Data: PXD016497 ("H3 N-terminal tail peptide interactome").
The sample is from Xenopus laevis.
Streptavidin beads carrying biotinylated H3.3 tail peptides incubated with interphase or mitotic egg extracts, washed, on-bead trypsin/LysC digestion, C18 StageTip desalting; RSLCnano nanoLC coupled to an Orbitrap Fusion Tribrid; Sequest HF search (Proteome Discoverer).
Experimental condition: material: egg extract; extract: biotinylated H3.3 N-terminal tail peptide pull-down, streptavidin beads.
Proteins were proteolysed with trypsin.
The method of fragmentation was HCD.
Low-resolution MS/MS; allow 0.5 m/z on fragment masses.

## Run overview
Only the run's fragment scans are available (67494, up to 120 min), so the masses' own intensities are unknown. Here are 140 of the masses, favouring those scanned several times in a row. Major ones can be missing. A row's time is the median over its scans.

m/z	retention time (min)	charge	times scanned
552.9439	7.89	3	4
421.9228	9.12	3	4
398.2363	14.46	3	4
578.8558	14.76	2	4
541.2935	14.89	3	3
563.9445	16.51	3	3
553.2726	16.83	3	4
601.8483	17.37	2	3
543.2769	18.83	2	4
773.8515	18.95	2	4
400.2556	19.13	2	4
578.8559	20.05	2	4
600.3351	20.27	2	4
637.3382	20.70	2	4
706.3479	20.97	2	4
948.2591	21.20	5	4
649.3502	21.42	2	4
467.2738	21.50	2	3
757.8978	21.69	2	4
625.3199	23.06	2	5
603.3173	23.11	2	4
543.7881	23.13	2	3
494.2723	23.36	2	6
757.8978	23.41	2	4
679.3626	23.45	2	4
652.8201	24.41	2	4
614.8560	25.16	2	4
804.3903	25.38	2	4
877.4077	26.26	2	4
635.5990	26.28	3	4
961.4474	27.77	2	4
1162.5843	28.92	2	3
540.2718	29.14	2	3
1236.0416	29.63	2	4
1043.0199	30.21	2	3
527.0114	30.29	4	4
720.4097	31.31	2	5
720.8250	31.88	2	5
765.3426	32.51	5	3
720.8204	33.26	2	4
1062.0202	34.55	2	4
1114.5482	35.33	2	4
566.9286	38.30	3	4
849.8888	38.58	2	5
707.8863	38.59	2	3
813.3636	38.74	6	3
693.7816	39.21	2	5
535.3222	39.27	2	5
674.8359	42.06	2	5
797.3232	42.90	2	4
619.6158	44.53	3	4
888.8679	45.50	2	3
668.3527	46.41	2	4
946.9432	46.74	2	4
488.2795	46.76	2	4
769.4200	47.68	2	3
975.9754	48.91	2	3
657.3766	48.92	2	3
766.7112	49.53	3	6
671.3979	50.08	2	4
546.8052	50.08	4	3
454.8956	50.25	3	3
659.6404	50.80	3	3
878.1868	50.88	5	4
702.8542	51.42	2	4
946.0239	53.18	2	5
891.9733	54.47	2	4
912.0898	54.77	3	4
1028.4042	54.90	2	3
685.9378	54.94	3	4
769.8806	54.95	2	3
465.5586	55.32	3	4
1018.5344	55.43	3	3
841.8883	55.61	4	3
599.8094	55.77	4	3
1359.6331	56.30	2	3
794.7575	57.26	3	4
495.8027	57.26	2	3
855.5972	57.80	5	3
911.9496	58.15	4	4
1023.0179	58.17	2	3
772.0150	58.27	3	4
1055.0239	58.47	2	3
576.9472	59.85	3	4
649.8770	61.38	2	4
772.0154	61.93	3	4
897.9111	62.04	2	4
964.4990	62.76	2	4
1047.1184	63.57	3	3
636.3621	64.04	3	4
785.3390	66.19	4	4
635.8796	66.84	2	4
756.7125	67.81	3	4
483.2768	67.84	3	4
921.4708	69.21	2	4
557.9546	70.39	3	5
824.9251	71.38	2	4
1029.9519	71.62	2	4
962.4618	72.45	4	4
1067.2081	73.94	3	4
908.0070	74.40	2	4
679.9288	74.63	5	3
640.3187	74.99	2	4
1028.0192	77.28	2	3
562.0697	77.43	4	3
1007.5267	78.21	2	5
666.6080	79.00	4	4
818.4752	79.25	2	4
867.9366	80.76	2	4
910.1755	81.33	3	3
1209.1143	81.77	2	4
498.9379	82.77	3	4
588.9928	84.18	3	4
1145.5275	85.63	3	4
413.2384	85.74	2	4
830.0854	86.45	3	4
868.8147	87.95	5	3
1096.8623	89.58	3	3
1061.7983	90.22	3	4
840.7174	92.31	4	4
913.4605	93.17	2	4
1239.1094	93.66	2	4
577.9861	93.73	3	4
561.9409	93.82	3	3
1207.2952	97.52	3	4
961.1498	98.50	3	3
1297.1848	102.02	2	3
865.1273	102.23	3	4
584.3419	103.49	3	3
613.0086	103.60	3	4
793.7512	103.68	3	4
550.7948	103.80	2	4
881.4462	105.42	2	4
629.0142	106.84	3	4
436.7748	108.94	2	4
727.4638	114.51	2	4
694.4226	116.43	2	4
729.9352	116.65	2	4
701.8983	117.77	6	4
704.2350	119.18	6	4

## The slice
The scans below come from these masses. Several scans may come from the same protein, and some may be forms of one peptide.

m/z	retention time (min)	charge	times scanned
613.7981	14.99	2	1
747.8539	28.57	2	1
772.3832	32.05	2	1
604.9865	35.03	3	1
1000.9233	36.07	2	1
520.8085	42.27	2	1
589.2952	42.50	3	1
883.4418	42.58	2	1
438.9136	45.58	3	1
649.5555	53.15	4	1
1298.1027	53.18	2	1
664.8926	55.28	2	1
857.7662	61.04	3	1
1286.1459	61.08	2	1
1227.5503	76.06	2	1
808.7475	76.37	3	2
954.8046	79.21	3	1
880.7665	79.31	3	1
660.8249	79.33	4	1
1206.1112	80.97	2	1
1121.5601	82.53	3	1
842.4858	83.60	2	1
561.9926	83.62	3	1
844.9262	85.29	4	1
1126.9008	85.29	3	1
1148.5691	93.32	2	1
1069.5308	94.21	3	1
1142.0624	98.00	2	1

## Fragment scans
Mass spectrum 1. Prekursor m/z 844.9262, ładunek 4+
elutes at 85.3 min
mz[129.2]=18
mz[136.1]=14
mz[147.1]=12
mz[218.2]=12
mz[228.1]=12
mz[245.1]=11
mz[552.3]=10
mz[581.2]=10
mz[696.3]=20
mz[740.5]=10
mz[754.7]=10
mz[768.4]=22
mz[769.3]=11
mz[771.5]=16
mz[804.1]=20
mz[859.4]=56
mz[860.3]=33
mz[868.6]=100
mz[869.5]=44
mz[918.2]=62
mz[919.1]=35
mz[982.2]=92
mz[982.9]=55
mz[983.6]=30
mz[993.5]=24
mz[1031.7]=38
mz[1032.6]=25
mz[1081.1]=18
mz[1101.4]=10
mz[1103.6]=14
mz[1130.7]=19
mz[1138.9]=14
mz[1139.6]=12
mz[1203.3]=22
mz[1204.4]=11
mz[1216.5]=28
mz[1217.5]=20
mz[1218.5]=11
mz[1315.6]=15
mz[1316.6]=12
Candidates:
- RGLPQLGTLGAGNHYAEVQVVDEIYDEYAAK (high, 99%)
From: a variant or close relative of RNA-splicing ligase RtcB homolog (rtcb.S, A0A1L8GQR4)
Identified fragments:
ion	m/z
a1+ or y1-H2O+	129.2
immonium Y	136.1
y1+	147.1
y2+	218.2
b5+	552.3
y5+	581.2
y6+	696.3
b15++	768.4
b16++	804.1
y7+	859.4
y7+ iso1	860.3
b17++	868.6
b18++	918.2
b19++	982.2
b10+	993.5
b20++	1031.7
b21++	1081.1
y9+	1101.4
b12-H2O+	1103.6
b22++	1138.9
b23++	1203.3
y10+	1216.5
y10+ iso1	1217.5
y11+	1315.6
y11+ iso1	1316.6

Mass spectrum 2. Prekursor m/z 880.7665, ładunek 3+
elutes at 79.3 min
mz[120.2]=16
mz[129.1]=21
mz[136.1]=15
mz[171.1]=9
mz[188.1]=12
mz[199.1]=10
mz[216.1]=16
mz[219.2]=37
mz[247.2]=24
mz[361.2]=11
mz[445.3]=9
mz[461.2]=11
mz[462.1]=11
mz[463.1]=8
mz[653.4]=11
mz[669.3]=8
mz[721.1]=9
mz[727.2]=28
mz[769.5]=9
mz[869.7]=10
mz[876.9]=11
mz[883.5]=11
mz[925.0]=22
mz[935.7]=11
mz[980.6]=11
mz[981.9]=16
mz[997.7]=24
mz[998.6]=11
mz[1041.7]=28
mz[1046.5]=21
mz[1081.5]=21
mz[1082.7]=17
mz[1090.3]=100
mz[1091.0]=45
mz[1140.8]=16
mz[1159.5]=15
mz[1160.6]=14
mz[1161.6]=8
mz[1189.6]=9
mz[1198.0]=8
Candidates:
- VFNTPPDDLDMHVIYDVSHNIAK (fairly high, 90%)
From: a variant or close relative of RNA-splicing ligase RtcB homolog (rtcb.S, A0A1L8GQR4)
Identified fragments:
ion	m/z
immonium F	120.2
y1-H2O+	129.1
immonium Y	136.1
a2+	219.2
b2+	247.2
b3+	361.2
y4+	445.3
b4+	462.1
y6+	669.3
y8+	883.5
y16++	935.7
y18++	1041.7
y9+	1046.5
y19++	1090.3
y20++	1140.8
y10+	1159.5
y21++	1198.0

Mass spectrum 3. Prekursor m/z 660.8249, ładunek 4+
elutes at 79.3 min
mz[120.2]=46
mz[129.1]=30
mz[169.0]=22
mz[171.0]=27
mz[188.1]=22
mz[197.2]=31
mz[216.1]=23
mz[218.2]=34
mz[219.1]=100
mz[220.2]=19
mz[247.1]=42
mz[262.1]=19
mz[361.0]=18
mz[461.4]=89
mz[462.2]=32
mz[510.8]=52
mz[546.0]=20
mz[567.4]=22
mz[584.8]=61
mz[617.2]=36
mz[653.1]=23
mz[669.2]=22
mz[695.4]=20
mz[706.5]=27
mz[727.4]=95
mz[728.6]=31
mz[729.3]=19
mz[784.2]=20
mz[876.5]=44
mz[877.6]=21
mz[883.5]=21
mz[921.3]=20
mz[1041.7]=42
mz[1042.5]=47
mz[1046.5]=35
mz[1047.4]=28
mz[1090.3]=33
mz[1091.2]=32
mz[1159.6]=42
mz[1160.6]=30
Same neutral mass as scan 2, at another charge and at about the same time. Shared peaks include scan 2's b2+, b3+, y6+, y8+, y9+, y10+, y18++ and y19++.
Candidates:
- VFNTPPDDLDMHVIYDVSHNIAK (fairly high, 90%)
From: a variant or close relative of RNA-splicing ligase RtcB homolog (rtcb.S, A0A1L8GQR4)
Identified fragments:
ion	m/z
immonium F	120.2
y1-H2O+	129.1
y2+	218.2
a2+	219.1
b2+	247.1
b3+	361.0
y6+	669.2
y19+++	727.4
y8+	883.5
y18++	1041.7
y9+	1046.5
y9+ iso1	1047.4
y19++	1090.3
y10+	1159.6
y10+ iso1	1160.6

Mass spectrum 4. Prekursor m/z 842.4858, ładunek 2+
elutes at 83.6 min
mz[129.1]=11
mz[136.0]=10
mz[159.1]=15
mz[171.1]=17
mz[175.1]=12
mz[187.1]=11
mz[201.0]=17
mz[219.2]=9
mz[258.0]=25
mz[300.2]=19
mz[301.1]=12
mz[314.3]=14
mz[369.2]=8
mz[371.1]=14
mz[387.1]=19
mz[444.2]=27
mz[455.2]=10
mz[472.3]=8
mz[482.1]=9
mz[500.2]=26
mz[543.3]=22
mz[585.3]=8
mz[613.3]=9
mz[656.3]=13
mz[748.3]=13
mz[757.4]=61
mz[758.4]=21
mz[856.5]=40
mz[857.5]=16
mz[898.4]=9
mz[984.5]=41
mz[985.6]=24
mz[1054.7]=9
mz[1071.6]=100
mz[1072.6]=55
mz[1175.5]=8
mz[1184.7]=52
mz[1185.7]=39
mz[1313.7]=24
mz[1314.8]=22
Candidates:
- IGEAELSQVTIVGIVR (high, 99%)
From: Replication protein A 32 kDa subunit-A (rpa2-a, Q6IP18)
Identified fragments:
ion	m/z
b2+	171.1
y1+	175.1
b3+	300.2
y3-H2O+	369.2
b4+	371.1
y3+	387.1
y4+	444.2
a5+	472.3
b5-H2O+	482.1
b5+	500.2
y5+	543.3
a6+	585.3
b6+	613.3
y6+	656.3
y7+	757.4
y7+ iso1	758.4
y8+	856.5
y8+ iso1	857.5
y9+	984.5
y9+ iso1	985.6
y10-NH3+	1054.7
y10+	1071.6
y10+ iso1	1072.6
y11+	1184.7
y11+ iso1	1185.7
y12+	1313.7
y12+ iso1	1314.8

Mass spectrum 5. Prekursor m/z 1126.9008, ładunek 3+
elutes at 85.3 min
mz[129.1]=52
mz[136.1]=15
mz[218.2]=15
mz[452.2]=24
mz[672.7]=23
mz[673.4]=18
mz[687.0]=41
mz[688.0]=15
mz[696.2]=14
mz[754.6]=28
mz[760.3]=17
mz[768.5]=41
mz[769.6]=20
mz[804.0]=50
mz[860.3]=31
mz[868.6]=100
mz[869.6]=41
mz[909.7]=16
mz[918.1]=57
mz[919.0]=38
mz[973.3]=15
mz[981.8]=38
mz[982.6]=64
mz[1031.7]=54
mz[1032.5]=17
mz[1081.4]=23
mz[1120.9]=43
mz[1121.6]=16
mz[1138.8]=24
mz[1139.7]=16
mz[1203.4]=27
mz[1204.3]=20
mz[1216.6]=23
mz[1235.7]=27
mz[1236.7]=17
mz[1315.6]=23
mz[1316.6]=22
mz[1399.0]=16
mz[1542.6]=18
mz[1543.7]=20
Candidates:
- RGLPQLGTLGAGNHYAEVQVVDEIYDEYAAK at M+2 (high, 98%)
From: a variant or close relative of RNA-splicing ligase RtcB homolog (rtcb.S, A0A1L8GQR4)
Identified fragments:
ion	m/z
a1+ or y1-H2O+	129.1
immonium Y	136.1
y2+	218.2
y4+	452.2
b14++	687.0
y6+	696.2
b15++	768.5
b16++	804.0
b17++	868.6
b18++	918.1
b19-H2O++	973.3
b19++	981.8
b20++	1031.7
b21++	1081.4
b12+	1121.6
b22++	1138.8
b23++	1203.4
y10+	1216.6
b13+	1235.7
b13+ iso1	1236.7
y11+	1315.6
y11+ iso1	1316.6
b26++	1399.0
y13+	1542.6
y13+ iso1	1543.7

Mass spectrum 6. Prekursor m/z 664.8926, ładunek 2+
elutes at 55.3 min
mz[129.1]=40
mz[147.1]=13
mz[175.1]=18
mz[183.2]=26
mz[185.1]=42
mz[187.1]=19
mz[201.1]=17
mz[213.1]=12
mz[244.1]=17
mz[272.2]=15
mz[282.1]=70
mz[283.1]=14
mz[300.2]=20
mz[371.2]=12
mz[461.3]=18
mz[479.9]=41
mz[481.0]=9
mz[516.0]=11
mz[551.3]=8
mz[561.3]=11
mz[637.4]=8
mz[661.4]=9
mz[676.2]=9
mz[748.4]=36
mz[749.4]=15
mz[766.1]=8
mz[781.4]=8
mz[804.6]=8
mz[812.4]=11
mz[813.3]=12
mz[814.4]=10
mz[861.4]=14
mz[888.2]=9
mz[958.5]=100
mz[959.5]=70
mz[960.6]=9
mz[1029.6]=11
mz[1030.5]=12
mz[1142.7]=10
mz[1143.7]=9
Candidates:
- VSLAPISTVSNIK (high, 99%)
From: Ubiquitin-associated protein 1 (ubap1.L, A0A8J1M8J0)
Identified fragments:
ion	m/z
y1-H2O+	129.1
y1+	147.1
b2+	187.1
a3+	272.2
b3-H2O+	282.1
b3+	300.2
b4+	371.2
y4+	461.3
y9++	479.9
y6+	661.4
y7+	748.4
y7+ iso1	749.4
y8+	861.4
y9+	958.5
y9+ iso1	959.5
y10+	1029.6
y11+	1142.7
y11+ iso1	1143.7

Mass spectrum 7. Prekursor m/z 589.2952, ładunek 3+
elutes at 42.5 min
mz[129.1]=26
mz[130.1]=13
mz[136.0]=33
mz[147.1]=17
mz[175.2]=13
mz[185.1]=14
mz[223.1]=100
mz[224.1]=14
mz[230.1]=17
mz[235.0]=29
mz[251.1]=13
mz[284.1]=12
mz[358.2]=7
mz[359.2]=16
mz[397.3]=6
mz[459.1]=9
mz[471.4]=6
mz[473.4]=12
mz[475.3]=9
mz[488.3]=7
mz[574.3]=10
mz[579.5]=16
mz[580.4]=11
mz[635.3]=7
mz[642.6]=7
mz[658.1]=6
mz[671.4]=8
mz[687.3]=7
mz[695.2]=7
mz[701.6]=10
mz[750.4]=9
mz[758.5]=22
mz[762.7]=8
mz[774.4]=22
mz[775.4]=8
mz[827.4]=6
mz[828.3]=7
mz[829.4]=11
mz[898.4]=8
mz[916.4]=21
Candidates:
- SYNDELQYLDKIHK (high, 99%)
From: RNA-splicing ligase RtcB homolog (rtcb.S, A0A1L8GQR4)
Identified fragments:
ion	m/z
y1-H2O+	129.1
immonium Y	136.0
y1+	147.1
a2+	223.1
b2+	251.1
y2+	284.1
y3+	397.3
y7++	459.1
y9++	579.5
y11++	701.6
y12++	758.5
y7-H2O+	898.4
y7+	916.4

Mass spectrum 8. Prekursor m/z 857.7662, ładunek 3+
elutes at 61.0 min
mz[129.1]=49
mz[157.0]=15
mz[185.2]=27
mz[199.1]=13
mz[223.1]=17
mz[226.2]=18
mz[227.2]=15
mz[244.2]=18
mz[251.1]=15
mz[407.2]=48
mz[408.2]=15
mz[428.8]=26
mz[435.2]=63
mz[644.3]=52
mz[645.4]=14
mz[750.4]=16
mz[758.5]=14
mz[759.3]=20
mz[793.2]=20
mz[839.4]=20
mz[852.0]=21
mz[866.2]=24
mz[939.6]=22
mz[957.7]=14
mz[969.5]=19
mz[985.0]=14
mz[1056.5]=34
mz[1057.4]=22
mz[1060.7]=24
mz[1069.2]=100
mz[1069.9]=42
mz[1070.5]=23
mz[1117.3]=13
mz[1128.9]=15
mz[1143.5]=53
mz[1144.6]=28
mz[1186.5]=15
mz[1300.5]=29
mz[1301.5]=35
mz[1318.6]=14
Candidates:
- ALLHPYFDDLDKSSLPDNQIRN (high, 99%)
From: Cyclin-dependent kinase 1-A (cdk1-a, P35567)
Identified fragments:
ion	m/z
a2+	157.0
b2+	185.2
a4+	407.2
y7++	428.8
b4+	435.2
y5+	644.3
y5+ iso1	645.4
y13++	750.4
b13++	758.5
y6+	759.3
y7-NH3+	839.4
precursor-H2O+++	852.0
y8+	969.5
y9+	1056.5
y9+ iso1	1057.4
y18++	1069.2
y10+	1143.5
y10+ iso1	1144.6
b11+	1300.5

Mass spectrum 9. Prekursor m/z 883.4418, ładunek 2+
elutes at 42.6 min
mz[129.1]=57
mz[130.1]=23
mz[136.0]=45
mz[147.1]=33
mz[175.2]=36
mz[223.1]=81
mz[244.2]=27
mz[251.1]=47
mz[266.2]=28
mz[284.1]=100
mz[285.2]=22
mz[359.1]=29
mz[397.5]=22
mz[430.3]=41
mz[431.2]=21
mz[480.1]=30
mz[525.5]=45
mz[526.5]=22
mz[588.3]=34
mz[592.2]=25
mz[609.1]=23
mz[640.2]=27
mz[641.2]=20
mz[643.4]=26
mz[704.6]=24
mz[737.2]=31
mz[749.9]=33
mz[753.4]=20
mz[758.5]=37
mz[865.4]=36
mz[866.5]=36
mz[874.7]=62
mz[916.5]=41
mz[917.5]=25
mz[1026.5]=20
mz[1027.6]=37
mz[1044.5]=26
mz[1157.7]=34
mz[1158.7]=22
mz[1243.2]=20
Same neutral mass as scan 7, at another charge and at about the same time. Shared peaks include scan 7's b2+, y1+, y2+, y7+ and y12++.
Candidates:
- SYNDELQYLDKIHK (high, 99%)
From: RNA-splicing ligase RtcB homolog (rtcb.S, A0A1L8GQR4)
Identified fragments:
ion	m/z
y1-H2O+	129.1
immonium Y	136.0
y1+	147.1
a2+	223.1
b2+	251.1
y2-H2O+	266.2
y2+	284.1
b4+	480.1
y4+	525.5
b5-NH3+	592.2
b5+	609.1
y5+	640.2
y6+	753.4
y12++	758.5
precursor-H2O++	874.7
y7+	916.5
y7+ iso1	917.5
y8-H2O+	1026.5
y8-NH3+	1027.6
y8+	1044.5
y9+	1157.7
y9+ iso1	1158.7

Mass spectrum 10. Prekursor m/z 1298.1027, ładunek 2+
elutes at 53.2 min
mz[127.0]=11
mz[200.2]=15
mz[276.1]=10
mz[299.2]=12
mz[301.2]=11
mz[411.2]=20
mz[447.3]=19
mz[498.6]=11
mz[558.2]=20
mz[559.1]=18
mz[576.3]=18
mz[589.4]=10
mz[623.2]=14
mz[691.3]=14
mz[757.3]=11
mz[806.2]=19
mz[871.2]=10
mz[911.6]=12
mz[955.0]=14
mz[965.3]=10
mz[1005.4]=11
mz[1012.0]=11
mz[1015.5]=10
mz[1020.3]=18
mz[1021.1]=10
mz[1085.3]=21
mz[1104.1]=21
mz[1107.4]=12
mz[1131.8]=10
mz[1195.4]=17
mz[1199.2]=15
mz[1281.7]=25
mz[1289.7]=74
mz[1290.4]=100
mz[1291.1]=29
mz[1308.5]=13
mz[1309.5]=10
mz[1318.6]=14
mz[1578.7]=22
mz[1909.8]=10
Candidates:
- QAVEFLSNEGHIYSTIDDEHYK (fairly high, 90%)
From: Replication protein A 32 kDa subunit-A (rpa2-a, Q6IP18)
Identified fragments:
ion	m/z
b2+	200.2
b3+	299.2
b4-NH3+	411.2
y3+	447.3
b5-NH3+ or y4-H2O+	558.2
y4+	576.3
y5+	691.3
b7-H2O+	757.3
y6+	806.2
y8+	1020.3
y8+ iso1	1021.1
y9+	1107.4
b12-NH3+	1308.5
b12-NH3+ iso1	1309.5

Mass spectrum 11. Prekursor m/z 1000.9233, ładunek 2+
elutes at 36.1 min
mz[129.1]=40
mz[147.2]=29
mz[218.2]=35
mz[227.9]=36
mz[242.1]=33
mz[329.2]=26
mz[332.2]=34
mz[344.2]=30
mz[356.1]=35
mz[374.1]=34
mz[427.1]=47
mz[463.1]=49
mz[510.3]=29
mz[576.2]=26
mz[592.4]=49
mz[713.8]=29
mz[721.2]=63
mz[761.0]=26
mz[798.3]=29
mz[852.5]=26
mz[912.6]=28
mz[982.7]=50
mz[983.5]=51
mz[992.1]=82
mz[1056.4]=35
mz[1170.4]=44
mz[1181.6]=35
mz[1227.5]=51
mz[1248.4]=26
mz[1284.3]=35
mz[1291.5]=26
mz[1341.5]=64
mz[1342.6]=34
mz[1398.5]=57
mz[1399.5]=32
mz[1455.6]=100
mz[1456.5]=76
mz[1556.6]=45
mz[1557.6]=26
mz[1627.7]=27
Candidates:
- TSGGAATGGGGGGGGFMEEMNAK (high, 99%)
From: Vasodilator-stimulated phosphoprotein (vasp.L, Q6GQB0)
Identified fragments:
ion	m/z
y1-H2O+	129.1
y1+	147.2
y2+ or a3+	218.2
y3+	332.2
b5-H2O+	356.1
b5+	374.1
b6-H2O+	427.1
y4+	463.1
y5+	592.4
y6+	721.2
y7+	852.5
precursor-H2O++	992.1
y9+	1056.4
y11+	1170.4
y12+	1227.5
y13+	1284.3
y14+	1341.5
y14+ iso1	1342.6
y15+	1398.5
y15+ iso1	1399.5
y16+	1455.6
y16+ iso1	1456.5
y17+	1556.6
y17+ iso1	1557.6
y18+	1627.7

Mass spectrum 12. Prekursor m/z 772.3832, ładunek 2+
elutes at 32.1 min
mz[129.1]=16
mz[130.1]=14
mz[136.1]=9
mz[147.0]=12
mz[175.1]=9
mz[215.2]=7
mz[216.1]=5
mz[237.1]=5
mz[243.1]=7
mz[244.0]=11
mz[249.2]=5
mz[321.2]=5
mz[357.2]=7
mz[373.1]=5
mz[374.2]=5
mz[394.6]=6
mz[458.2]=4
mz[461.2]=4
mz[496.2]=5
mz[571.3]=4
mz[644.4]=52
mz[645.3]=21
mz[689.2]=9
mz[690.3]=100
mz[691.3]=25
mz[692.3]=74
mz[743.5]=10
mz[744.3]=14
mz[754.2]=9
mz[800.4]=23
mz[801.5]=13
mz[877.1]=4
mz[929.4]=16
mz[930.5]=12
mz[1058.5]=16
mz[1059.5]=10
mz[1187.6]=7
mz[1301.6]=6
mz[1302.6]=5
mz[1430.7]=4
Candidates:
- LENEEEGVPSTAIR (high, 99%)
From: Cyclin-dependent kinase 1-A (cdk1-a, P35567) (or a close relative)
Identified fragments:
ion	m/z
y1+	175.1
a2+	215.2
b2+	243.1
b3+	357.2
a4+	458.2
y6+	644.4
y6+ iso1	645.3
y7+	743.5
b6+	744.3
y8+	800.4
y8+ iso1	801.5
y9+	929.4
y9+ iso1	930.5
y10+	1058.5
y10+ iso1	1059.5
y11+	1187.6
y12+	1301.6
y12+ iso1	1302.6
y13+	1430.7

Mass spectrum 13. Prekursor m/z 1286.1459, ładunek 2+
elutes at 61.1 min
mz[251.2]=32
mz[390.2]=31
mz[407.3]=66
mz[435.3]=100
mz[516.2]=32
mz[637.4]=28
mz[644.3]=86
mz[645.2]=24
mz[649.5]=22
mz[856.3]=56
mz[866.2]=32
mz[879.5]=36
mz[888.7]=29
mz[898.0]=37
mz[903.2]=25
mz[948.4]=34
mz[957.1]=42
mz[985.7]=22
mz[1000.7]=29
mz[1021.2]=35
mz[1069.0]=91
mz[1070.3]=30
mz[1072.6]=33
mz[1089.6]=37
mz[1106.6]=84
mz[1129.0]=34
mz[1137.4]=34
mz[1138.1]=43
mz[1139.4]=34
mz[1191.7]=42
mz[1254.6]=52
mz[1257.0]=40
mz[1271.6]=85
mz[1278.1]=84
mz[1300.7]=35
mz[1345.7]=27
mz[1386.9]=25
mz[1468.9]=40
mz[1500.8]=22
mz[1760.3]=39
The same neutral mass as scan 8, at another charge and at about the same time. Recurring here: scan 8's b4+, b11+, y5+ and y18++.
Candidates:
- ALLHPYFDDLDKSSLPDNQIRN (fairly high, 90%)
From: Cyclin-dependent kinase 1-A (cdk1-a, P35567)
Identified fragments:
ion	m/z
a4+	407.3
b4+	435.3
y5+	644.3
y5+ iso1	645.2
y7+	856.3
y18++	1069.0
b9+	1072.6
y11+	1271.6
precursor-NH3++	1278.1
b11+	1300.7
y12+	1386.9

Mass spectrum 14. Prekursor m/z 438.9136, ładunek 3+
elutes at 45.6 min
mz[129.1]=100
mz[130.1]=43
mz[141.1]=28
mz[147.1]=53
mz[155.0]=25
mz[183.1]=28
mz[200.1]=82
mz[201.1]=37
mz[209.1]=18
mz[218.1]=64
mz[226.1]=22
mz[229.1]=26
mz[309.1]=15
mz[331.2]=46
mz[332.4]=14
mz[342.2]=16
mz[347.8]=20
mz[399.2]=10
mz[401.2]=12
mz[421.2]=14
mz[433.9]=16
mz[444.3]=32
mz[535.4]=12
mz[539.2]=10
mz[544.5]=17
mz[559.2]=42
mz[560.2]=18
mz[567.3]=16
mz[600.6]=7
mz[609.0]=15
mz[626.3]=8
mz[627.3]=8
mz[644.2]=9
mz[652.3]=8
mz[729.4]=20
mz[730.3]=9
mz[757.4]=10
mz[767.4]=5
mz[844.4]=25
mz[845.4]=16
Candidates:
- NIDKDGLDLLAK (high, 99%)
From: Cyclin-dependent kinase 1-A (cdk1-a, P35567)
Identified fragments:
ion	m/z
y1-H2O+	129.1
y1+	147.1
a2+ or y2-H2O+	200.1
y2+	218.1
y3+	331.2
y4+	444.3
y10-H2O++	535.4
y10++	544.5
y5+	559.2
y5+ iso1	560.2
y11++	600.6
b6-NH3+	626.3
y7+	729.4
y7+ iso1	730.3
y8+	844.4
y8+ iso1	845.4

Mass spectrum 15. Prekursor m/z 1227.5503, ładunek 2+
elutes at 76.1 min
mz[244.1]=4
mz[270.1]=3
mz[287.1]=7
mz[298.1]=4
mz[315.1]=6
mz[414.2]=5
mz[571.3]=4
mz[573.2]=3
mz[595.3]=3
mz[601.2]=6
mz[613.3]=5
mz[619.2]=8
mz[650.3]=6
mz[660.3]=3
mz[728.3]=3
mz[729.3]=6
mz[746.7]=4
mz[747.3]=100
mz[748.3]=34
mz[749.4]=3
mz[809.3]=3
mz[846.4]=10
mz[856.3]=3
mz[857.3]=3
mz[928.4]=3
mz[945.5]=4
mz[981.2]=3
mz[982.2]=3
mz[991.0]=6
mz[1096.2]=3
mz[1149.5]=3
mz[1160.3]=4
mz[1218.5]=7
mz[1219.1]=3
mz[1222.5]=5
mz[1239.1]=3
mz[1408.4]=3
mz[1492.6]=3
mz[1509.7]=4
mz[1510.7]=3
Candidates:
- QWVDTDEASCENMVVPPGSYVK (fairly high, 90%)
From: Replication protein A 32 kDa subunit-A (rpa2-a, Q6IP18) (or a close relative)
Identified fragments:
ion	m/z
a2+	287.1
b2-NH3+	298.1
b2+	315.1
b3+	414.2
b5-NH3+	613.3
y6+	650.3
y12++	660.3
b6-NH3+	728.3
y7-H2O+	729.3
y7+	747.3
y7+ iso1	748.3
y8+	846.4
b7-H2O+	856.3
precursor-H2O++	1218.5
y14+	1509.7
y14+ iso1	1510.7

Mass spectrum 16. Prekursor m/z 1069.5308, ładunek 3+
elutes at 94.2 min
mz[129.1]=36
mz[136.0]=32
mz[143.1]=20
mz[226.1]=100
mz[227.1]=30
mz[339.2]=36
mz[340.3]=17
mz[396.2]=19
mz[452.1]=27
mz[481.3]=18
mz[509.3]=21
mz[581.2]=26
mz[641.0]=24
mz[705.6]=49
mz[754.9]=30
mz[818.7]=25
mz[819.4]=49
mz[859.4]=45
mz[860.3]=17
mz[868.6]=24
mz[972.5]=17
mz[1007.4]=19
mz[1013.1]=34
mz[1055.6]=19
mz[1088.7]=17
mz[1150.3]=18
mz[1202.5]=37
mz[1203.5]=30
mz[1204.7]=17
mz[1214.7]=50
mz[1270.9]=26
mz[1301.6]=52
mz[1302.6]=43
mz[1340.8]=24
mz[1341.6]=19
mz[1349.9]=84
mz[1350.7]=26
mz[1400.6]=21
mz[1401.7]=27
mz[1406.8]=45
Candidates:
- GLPQLGTLGAGNHYAEVQVVDDIYDEYAAK (fairly high, 90%)
From: RNA-splicing ligase RtcB homolog (rtcb.S, A0A1L8GQR4)
Identified fragments:
ion	m/z
y1-H2O+	129.1
immonium Y	136.0
a2+	143.1
b4+	396.2
y4+	452.1
a5+	481.3
b5+	509.3
y5+	581.2
b9-H2O+	819.4
y7+	859.4
y7+ iso1	860.3
y8+	972.5
y28+++	1013.1
y18-H2O++	1055.6
y20++	1150.3
y10+	1202.5
y10+ iso1	1203.5
y23++	1270.9
y11+	1301.6
y11+ iso1	1302.6
y25++	1349.9
y12+	1400.6

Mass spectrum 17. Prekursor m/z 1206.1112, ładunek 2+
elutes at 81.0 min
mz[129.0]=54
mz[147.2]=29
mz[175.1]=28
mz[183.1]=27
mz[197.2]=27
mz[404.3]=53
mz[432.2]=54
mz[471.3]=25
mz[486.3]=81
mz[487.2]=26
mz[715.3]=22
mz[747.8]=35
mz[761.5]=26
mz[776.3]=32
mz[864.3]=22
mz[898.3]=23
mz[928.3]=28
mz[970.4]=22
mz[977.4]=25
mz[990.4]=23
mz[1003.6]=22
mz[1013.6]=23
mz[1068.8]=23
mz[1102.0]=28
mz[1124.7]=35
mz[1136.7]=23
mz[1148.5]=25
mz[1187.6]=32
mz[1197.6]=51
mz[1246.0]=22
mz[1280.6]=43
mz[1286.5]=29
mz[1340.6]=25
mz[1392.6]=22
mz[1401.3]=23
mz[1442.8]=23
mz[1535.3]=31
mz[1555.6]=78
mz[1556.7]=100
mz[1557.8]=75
Candidates:
- KGFVPNMQVEGVFYVNDPLEK at M+1 (fairly high, 90%)
From: a variant or close relative of RNA-splicing ligase RtcB homolog (rtcb.S, A0A1L8GQR4)
Identified fragments:
ion	m/z
y1-H2O+	129.0
y1+	147.2
a4+	404.3
b4+	432.2
y4+	486.3
y4+ iso1	487.2
y6+	715.3
y8+	977.4
y17++	990.4
y9+	1124.7
b11+	1187.6
precursor-NH3++	1197.6
y11+	1280.6
b12+	1286.5
y12-NH3+	1392.6

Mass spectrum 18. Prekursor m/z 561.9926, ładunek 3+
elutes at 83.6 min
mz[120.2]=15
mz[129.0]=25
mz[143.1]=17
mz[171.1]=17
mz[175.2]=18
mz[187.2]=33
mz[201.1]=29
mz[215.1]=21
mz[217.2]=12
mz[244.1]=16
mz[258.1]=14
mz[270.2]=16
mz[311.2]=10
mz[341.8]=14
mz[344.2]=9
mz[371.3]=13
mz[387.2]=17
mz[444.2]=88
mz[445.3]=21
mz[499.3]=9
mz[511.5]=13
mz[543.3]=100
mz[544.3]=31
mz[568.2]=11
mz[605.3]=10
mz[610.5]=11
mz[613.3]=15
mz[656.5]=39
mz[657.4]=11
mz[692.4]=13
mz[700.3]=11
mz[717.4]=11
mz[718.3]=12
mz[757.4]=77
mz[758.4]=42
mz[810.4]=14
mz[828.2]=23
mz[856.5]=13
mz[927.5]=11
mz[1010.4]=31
The same neutral mass as scan 4, in a different charge state and at about the same time. The peaks in common include that scan's b4+, b6+, y1+, y3+, y4+, y5+, y6+ and y8+.
Candidates:
- IGEAELSQVTIVGIVR (high, 99%)
From: Replication protein A 32 kDa subunit-A (rpa2-a, Q6IP18)
Identified fragments:
ion	m/z
a2+	143.1
b2+	171.1
y1+	175.2
b4+	371.3
y3+	387.2
y4+	444.2
y4+ iso1	445.3
y5+	543.3
y5+ iso1	544.3
b6+	613.3
y6+	656.5
b7+	700.3
y7+ or y14++	757.4
b8-H2O+	810.4
y8+	856.5
b9+	927.5
b10-H2O+	1010.4

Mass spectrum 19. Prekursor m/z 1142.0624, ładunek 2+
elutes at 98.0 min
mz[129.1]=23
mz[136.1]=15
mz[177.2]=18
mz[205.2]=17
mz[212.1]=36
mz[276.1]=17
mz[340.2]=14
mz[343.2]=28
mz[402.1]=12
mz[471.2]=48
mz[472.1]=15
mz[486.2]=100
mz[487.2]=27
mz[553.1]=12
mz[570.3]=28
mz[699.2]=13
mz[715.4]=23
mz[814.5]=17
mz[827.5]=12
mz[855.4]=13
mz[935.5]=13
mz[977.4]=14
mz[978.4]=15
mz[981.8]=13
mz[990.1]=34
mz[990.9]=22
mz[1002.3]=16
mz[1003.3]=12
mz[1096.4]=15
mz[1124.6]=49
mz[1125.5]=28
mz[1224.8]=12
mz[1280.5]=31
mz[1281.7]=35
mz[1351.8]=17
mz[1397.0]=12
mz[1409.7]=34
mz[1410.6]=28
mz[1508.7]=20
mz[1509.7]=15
Candidates:
- GFVPNMQVEGVFYVNDPLEK at M+1 (high, 99%)
From: a variant or close relative of RNA-splicing ligase RtcB homolog (rtcb.S, A0A1L8GQR4)
Identified fragments:
ion	m/z
y1-H2O+	129.1
immonium Y	136.1
a2+	177.2
b2+	205.2
y2+ or a3+	276.1
y4+	486.2
y6+	715.4
y7+	814.5
b8-H2O+	855.4
y8+	977.4
y17++	990.1
b9+	1002.3
b9+ iso1	1003.3
y9+	1124.6
y9+ iso1	1125.5
y11+	1280.5
y12+	1409.7
y12+ iso1	1410.6
y13+	1508.7
y13+ iso1	1509.7

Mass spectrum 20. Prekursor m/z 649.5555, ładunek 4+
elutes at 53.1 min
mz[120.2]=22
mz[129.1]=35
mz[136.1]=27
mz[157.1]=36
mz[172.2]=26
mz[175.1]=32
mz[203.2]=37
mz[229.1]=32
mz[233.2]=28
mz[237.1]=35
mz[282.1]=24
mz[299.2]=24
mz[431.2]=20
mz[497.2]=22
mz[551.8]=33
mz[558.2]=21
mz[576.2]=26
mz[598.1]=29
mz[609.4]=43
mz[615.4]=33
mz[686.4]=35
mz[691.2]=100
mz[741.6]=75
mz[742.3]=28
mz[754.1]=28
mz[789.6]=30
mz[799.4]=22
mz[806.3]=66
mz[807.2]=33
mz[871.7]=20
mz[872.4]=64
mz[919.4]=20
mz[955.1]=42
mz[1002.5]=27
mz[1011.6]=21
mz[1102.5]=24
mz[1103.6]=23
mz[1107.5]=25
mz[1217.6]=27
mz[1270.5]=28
Same neutral mass as scan 10, at another charge and at about the same time. Shared peaks include that scan's b3+, y4+, y5+, y6+ and y9+.
Candidates:
- QAVEFLSNEGHIYSTIDDEHYK (fairly high, 90%)
From: Replication protein A 32 kDa subunit-A (rpa2-a, Q6IP18)
Identified fragments:
ion	m/z
immonium F	120.2
y1-H2O+	129.1
immonium Y	136.1
a2+	172.2
b3-NH3+	282.1
b3+	299.2
b5-NH3+ or y4-H2O+	558.2
y4+	576.2
y5+	691.2
y13++	789.6
y20+++	799.4
y6+	806.3
y6+ iso1	807.2
b8-NH3+	872.4
y7+	919.4
y9+	1107.5
y10+	1270.5

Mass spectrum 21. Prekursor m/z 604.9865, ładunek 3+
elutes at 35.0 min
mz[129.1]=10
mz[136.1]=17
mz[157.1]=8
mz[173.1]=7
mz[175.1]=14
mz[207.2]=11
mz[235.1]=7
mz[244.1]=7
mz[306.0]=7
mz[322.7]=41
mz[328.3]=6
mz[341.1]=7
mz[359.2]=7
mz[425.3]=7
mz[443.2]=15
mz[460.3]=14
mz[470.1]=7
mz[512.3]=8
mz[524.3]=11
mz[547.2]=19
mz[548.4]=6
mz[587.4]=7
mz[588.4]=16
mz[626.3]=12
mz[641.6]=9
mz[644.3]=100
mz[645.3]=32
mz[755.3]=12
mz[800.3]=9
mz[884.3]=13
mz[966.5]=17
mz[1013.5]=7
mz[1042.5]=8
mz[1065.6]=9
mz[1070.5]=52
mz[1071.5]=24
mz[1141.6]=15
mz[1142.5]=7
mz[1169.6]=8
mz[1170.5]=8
Compared with scan 12, this peptide measures about 269.19 Da heavier. The peaks in common include that scan's y1+, y6+ and y8+. Shifted by that mass: that scan's b2+ to 512.3 (b4+ here), b3+ to 626.3 (b5+ here), b6+ to 1013.5 (b8+ here).
Candidates:
- IRLENEEEGVPSTAIR (high, 99%)
From: Cyclin-dependent kinase 1-A (cdk1-a, P35567) (or a close relative)
Identified fragments:
ion	m/z
y1-H2O+	157.1
y1+	175.1
y6++	322.7
y3-H2O+	341.1
y3+	359.2
y4-NH3+ or b7++	443.2
y4+	460.3
b4+	512.3
y5+	547.2
y5+ iso1	548.4
b5+	626.3
y6+	644.3
y6+ iso1	645.3
b6+	755.3
y8+	800.3
b7+	884.3
b8+	1013.5
b9+	1070.5
b9+ iso1	1071.5
b10+	1169.6

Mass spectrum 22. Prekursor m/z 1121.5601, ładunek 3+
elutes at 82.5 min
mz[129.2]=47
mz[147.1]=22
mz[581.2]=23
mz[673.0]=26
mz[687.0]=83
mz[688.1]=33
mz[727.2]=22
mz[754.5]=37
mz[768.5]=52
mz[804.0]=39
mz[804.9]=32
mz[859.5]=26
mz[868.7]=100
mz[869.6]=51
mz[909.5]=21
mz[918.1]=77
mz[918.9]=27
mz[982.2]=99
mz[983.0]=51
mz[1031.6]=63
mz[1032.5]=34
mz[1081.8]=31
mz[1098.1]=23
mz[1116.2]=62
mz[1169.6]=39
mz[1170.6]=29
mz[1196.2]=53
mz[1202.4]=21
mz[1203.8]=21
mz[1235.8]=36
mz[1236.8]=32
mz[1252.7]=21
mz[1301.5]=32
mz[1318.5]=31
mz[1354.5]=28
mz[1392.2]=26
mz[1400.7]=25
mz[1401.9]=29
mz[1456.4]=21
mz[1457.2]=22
Compared with scan 16, the neutral mass is about 156.09 Da heavier. Shared peaks include that scan's y5+, y10+, y11+ and y12+.
Candidates:
- RGLPQLGTLGAGNHYAEVQVVDDIYDEYAAK (fairly high, 90%)
From: RNA-splicing ligase RtcB homolog (rtcb.S, A0A1L8GQR4)
Identified fragments:
ion	m/z
a1+	129.2
y1+	147.1
y5+	581.2
b14++	687.0
b15++	768.5
b16++	804.0
y7+ or b17-H2O++	859.5
b17++	868.7
b18++	918.1
b19++	982.2
b20++	1031.6
b23++	1196.2
y10+	1202.4
b13+	1235.8
b13+ iso1	1236.8
b24++	1252.7
y11+	1301.5
b26++	1392.2
y12+	1400.7
b27++	1456.4

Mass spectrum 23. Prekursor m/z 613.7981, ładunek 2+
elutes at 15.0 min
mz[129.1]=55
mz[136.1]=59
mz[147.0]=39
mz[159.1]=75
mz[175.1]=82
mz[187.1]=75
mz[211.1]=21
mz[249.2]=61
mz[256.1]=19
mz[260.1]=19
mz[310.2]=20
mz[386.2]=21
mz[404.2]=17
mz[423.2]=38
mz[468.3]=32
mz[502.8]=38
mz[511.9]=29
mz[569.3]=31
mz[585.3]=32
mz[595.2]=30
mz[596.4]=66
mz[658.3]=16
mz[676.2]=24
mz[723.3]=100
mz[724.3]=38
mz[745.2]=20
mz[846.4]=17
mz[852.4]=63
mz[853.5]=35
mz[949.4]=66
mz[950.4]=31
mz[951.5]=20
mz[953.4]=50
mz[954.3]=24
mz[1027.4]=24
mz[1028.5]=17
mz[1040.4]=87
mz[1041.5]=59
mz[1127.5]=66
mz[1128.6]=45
Candidates:
- VSSTEGQDYLK (high, 99%)
From: RNA-splicing ligase RtcB homolog (rtcb.S, A0A1L8GQR4)
Identified fragments:
ion	m/z
y1-H2O+	129.1
immonium Y	136.1
y1+	147.0
a2+	159.1
b2+	187.1
b3-H2O+	256.1
y2+	260.1
y3+	423.2
y9-H2O++	511.9
y6+	723.3
y6+ iso1	724.3
y7+	852.4
y7+ iso1	853.5
y8+	953.4
y8+ iso1	954.3
y9+	1040.4
y9+ iso1	1041.5
y10+	1127.5
y10+ iso1	1128.6

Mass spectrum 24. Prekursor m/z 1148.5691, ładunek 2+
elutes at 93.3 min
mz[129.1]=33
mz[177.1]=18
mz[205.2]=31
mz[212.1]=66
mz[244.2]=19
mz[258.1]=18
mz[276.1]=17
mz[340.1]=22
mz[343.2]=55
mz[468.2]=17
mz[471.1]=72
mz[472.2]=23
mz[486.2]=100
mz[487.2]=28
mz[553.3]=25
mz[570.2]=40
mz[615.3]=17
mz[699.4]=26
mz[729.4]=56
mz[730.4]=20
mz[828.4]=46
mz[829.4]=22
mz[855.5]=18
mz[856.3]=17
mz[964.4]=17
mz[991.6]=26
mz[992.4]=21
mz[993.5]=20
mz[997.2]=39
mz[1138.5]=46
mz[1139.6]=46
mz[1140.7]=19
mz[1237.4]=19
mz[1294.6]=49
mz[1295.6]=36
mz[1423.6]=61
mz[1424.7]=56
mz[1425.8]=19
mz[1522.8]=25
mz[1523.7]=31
Candidates:
- GFVPNMQVEGVFYVNEPLEK (high, 99%)
From: RNA-splicing ligase RtcB homolog (rtcb.S, A0A1L8GQR4)
Identified fragments:
ion	m/z
y1-H2O+	129.1
a2+	177.1
b2+	205.2
y2-H2O+	258.1
y2+ or a3+	276.1
y4-H2O+	468.2
y4+	486.2
y5+	615.3
y6+	729.4
y6+ iso1	730.4
y7+	828.4
y7+ iso1	829.4
b8-H2O+	855.5
y8+	991.6
y8+ iso1	992.4
y17++	997.2
y9+	1138.5
precursor-H2O++	1139.6
y10+	1237.4
y11+	1294.6
y11+ iso1	1295.6
y12+	1423.6
y12+ iso1	1424.7
y13+	1522.8

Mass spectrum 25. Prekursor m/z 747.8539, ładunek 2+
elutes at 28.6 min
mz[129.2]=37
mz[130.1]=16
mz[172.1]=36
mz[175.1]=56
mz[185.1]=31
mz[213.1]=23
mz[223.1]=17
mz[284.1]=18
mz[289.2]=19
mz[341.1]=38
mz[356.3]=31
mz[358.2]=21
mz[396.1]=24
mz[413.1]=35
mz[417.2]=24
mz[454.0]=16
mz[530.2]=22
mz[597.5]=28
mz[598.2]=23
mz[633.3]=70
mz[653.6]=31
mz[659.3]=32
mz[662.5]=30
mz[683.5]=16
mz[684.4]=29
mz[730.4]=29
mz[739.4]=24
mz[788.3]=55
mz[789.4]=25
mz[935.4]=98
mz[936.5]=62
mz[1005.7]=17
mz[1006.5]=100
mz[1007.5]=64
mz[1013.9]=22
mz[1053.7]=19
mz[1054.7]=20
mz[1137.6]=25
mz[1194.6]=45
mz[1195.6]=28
Candidates:
- GNEGMAFEELKNR (high, 99%)
From: Replication protein A 32 kDa subunit-A (rpa2-a, Q6IP18) (or a close relative)
Identified fragments:
ion	m/z
b2+	172.1
y1+	175.1
b3-NH3+	284.1
y2+	289.2
b4-NH3+	341.1
b4+	358.2
y3+	417.2
y4+	530.2
y5+	659.3
y11++	662.5
y6+	788.3
y6+ iso1	789.4
y7+	935.4
y7+ iso1	936.5
y8+	1006.5
y8+ iso1	1007.5
y9+	1137.6
y10+	1194.6
y10+ iso1	1195.6

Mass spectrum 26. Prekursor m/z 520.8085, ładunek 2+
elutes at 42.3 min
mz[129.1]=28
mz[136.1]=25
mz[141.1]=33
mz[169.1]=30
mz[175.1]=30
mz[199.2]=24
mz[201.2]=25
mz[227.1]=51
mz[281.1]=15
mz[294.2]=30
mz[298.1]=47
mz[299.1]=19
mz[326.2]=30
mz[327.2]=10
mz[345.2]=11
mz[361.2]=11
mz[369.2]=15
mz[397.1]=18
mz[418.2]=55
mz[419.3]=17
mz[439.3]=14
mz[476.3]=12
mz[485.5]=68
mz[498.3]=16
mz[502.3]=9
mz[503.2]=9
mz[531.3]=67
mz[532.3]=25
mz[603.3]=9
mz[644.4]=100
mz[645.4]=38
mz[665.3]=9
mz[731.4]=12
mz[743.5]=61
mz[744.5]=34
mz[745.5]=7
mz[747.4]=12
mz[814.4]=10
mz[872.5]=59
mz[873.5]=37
Candidates:
- APEVLLGSVR (high, 99%)
From: Cyclin-dependent kinase 1-A (cdk1-a, P35567)
Identified fragments:
ion	m/z
a2+	141.1
b2+	169.1
y1+	175.1
b3-NH3+	281.1
b3+	298.1
y3+	361.2
a4+	369.2
b4+	397.1
y4+	418.2
y4+ iso1	419.3
y9++	485.5
y5+	531.3
y5+ iso1	532.3
y6+	644.4
y6+ iso1	645.4
y7+	743.5
y7+ iso1	744.5
y8+	872.5
y8+ iso1	873.5

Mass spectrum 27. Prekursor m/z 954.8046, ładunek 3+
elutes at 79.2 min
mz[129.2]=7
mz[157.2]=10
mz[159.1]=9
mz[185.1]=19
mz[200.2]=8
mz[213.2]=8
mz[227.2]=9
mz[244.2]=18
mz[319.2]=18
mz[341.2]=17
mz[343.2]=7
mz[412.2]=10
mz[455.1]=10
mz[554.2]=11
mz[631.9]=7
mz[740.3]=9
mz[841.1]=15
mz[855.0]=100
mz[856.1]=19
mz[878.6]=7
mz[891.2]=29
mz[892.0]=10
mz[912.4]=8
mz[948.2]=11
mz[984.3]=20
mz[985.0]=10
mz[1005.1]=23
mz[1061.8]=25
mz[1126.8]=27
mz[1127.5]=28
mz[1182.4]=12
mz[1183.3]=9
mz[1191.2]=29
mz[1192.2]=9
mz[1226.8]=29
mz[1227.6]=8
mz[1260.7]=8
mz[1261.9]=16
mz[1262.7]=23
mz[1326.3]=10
Candidates:
- ALGTPNNEVWPEVESLQDYKNSFPK (fairly high, 90%)
From: Cyclin-dependent kinase 1-A (cdk1-a, P35567)
Identified fragments:
ion	m/z
y1-H2O+	129.2
a2+	157.2
immonium W	159.1
b2+	185.1
y2-NH3+	227.2
y2+	244.2
b4+	343.2
a5+	412.2
b6+	554.2
y21+++	841.1
b9-H2O+	878.6
y15++	891.2
y16++	984.3
b20-NH3++ or b20-H2O++	1127.5
y21++	1260.7

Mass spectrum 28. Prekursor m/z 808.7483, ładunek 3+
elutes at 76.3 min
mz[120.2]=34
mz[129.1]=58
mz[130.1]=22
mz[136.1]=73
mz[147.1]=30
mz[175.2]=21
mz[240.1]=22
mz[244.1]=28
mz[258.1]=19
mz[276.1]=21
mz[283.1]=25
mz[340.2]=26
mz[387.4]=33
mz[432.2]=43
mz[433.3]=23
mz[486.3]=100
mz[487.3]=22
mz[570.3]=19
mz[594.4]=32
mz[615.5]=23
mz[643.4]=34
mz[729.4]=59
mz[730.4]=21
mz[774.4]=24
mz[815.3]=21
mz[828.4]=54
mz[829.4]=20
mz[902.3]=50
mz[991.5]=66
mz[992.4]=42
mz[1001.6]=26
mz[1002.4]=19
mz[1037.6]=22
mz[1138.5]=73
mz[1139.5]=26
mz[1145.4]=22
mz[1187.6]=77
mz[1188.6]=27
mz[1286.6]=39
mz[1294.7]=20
Compared with scan 24, this peptide measures about 128.10 Da heavier. Recurring here: scan 24's y4+, y5+, y6+, y7+, y8+, y9+ and y11+.
Candidates:
- KGFVPNMQVEGVFYVNEPLEK (high, 99%)
From: RNA-splicing ligase RtcB homolog (rtcb.S, A0A1L8GQR4)
Identified fragments:
ion	m/z
immonium F	120.2
y1-H2O+	129.1
immonium Y	136.1
y1+	147.1
y2-H2O+	258.1
y2+	276.1
b4+	432.2
y4+	486.3
y4+ iso1	487.3
b11++	594.4
y5+	615.5
b6+	643.4
y6+	729.4
y6+ iso1	730.4
b7+	774.4
y7+	828.4
y7+ iso1	829.4
b8+	902.3
y8+	991.5
y8+ iso1	992.4
b9+	1001.6
b9+ iso1	1002.4
y18-H2O++	1037.6
y9+	1138.5
b11+	1187.6
b11+ iso1	1188.6
b12+	1286.6
y11+	1294.7

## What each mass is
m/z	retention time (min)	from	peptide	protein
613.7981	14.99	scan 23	VSSTEGQDYLK	rtcb.S
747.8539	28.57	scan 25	GNEGMAFEELKNR	rpa2-a (or a close relative)
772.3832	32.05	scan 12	LENEEEGVPSTAIR	cdk1-a (or a close relative)
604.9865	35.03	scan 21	IRLENEEEGVPSTAIR	cdk1-a (or a close relative)
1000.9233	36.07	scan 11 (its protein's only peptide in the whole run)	TSGGAATGGGGGGGGFMEEMNAK	vasp.L (rests on one peptide)
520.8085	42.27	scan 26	APEVLLGSVR	cdk1-a
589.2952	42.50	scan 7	SYNDELQYLDKIHK	rtcb.S
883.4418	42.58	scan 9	SYNDELQYLDKIHK	rtcb.S
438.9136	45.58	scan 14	NIDKDGLDLLAK	cdk1-a
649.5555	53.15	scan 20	QAVEFLSNEGHIYSTIDDEHYK	rpa2-a
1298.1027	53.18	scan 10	QAVEFLSNEGHIYSTIDDEHYK	rpa2-a
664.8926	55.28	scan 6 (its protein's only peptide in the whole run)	VSLAPISTVSNIK	ubap1.L (rests on one peptide)
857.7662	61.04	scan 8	ALLHPYFDDLDKSSLPDNQIRN	cdk1-a
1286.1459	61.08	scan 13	ALLHPYFDDLDKSSLPDNQIRN	cdk1-a
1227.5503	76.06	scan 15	QWVDTDEASCENMVVPPGSYVK	rpa2-a (or a close relative)
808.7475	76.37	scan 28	KGFVPNMQVEGVFYVNEPLEK	rtcb.S
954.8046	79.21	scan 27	ALGTPNNEVWPEVESLQDYKNSFPK	cdk1-a
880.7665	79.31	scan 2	VFNTPPDDLDMHVIYDVSHNIAK	a variant or close relative of rtcb.S
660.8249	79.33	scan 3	VFNTPPDDLDMHVIYDVSHNIAK	a variant or close relative of rtcb.S
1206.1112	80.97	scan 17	KGFVPNMQVEGVFYVNDPLEK at M+1	a variant or close relative of rtcb.S
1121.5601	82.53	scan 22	RGLPQLGTLGAGNHYAEVQVVDDIYDEYAAK	rtcb.S
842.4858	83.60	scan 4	IGEAELSQVTIVGIVR	rpa2-a
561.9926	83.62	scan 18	IGEAELSQVTIVGIVR	rpa2-a
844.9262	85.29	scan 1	RGLPQLGTLGAGNHYAEVQVVDEIYDEYAAK	a variant or close relative of rtcb.S
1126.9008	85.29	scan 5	RGLPQLGTLGAGNHYAEVQVVDEIYDEYAAK at M+2	a variant or close relative of rtcb.S
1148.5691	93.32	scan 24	GFVPNMQVEGVFYVNEPLEK	rtcb.S
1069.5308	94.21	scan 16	GLPQLGTLGAGNHYAEVQVVDDIYDEYAAK	rtcb.S
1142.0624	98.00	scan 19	GFVPNMQVEGVFYVNDPLEK at M+1	a variant or close relative of rtcb.S

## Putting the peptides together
- Scans 1, 2, 3, 5, 7, 9, 16, 17, 19, 22, 23, 24 and 28: 10 peptides of RNA-splicing ligase RtcB homolog (rtcb.S, A0A1L8GQR4) or of its close relatives.
- Scans 4, 10, 15, 18, 20 and 25: 4 peptides of Replication protein A 32 kDa subunit-A (rpa2-a, Q6IP18). These scans cover residues 69-84, 109-130, 227-239 and 250-271 of its 276 residues. 2 of the peptides could also come from a close relative.
- Scans 8, 12, 13, 14, 21, 26 and 27: 6 peptides of Cyclin-dependent kinase 1-A (cdk1-a, P35567). These scans cover residues 35-50, 171-180, 219-243, 255-266 and 281-302 of its 302 residues. 2 of the peptides could also come from a close relative.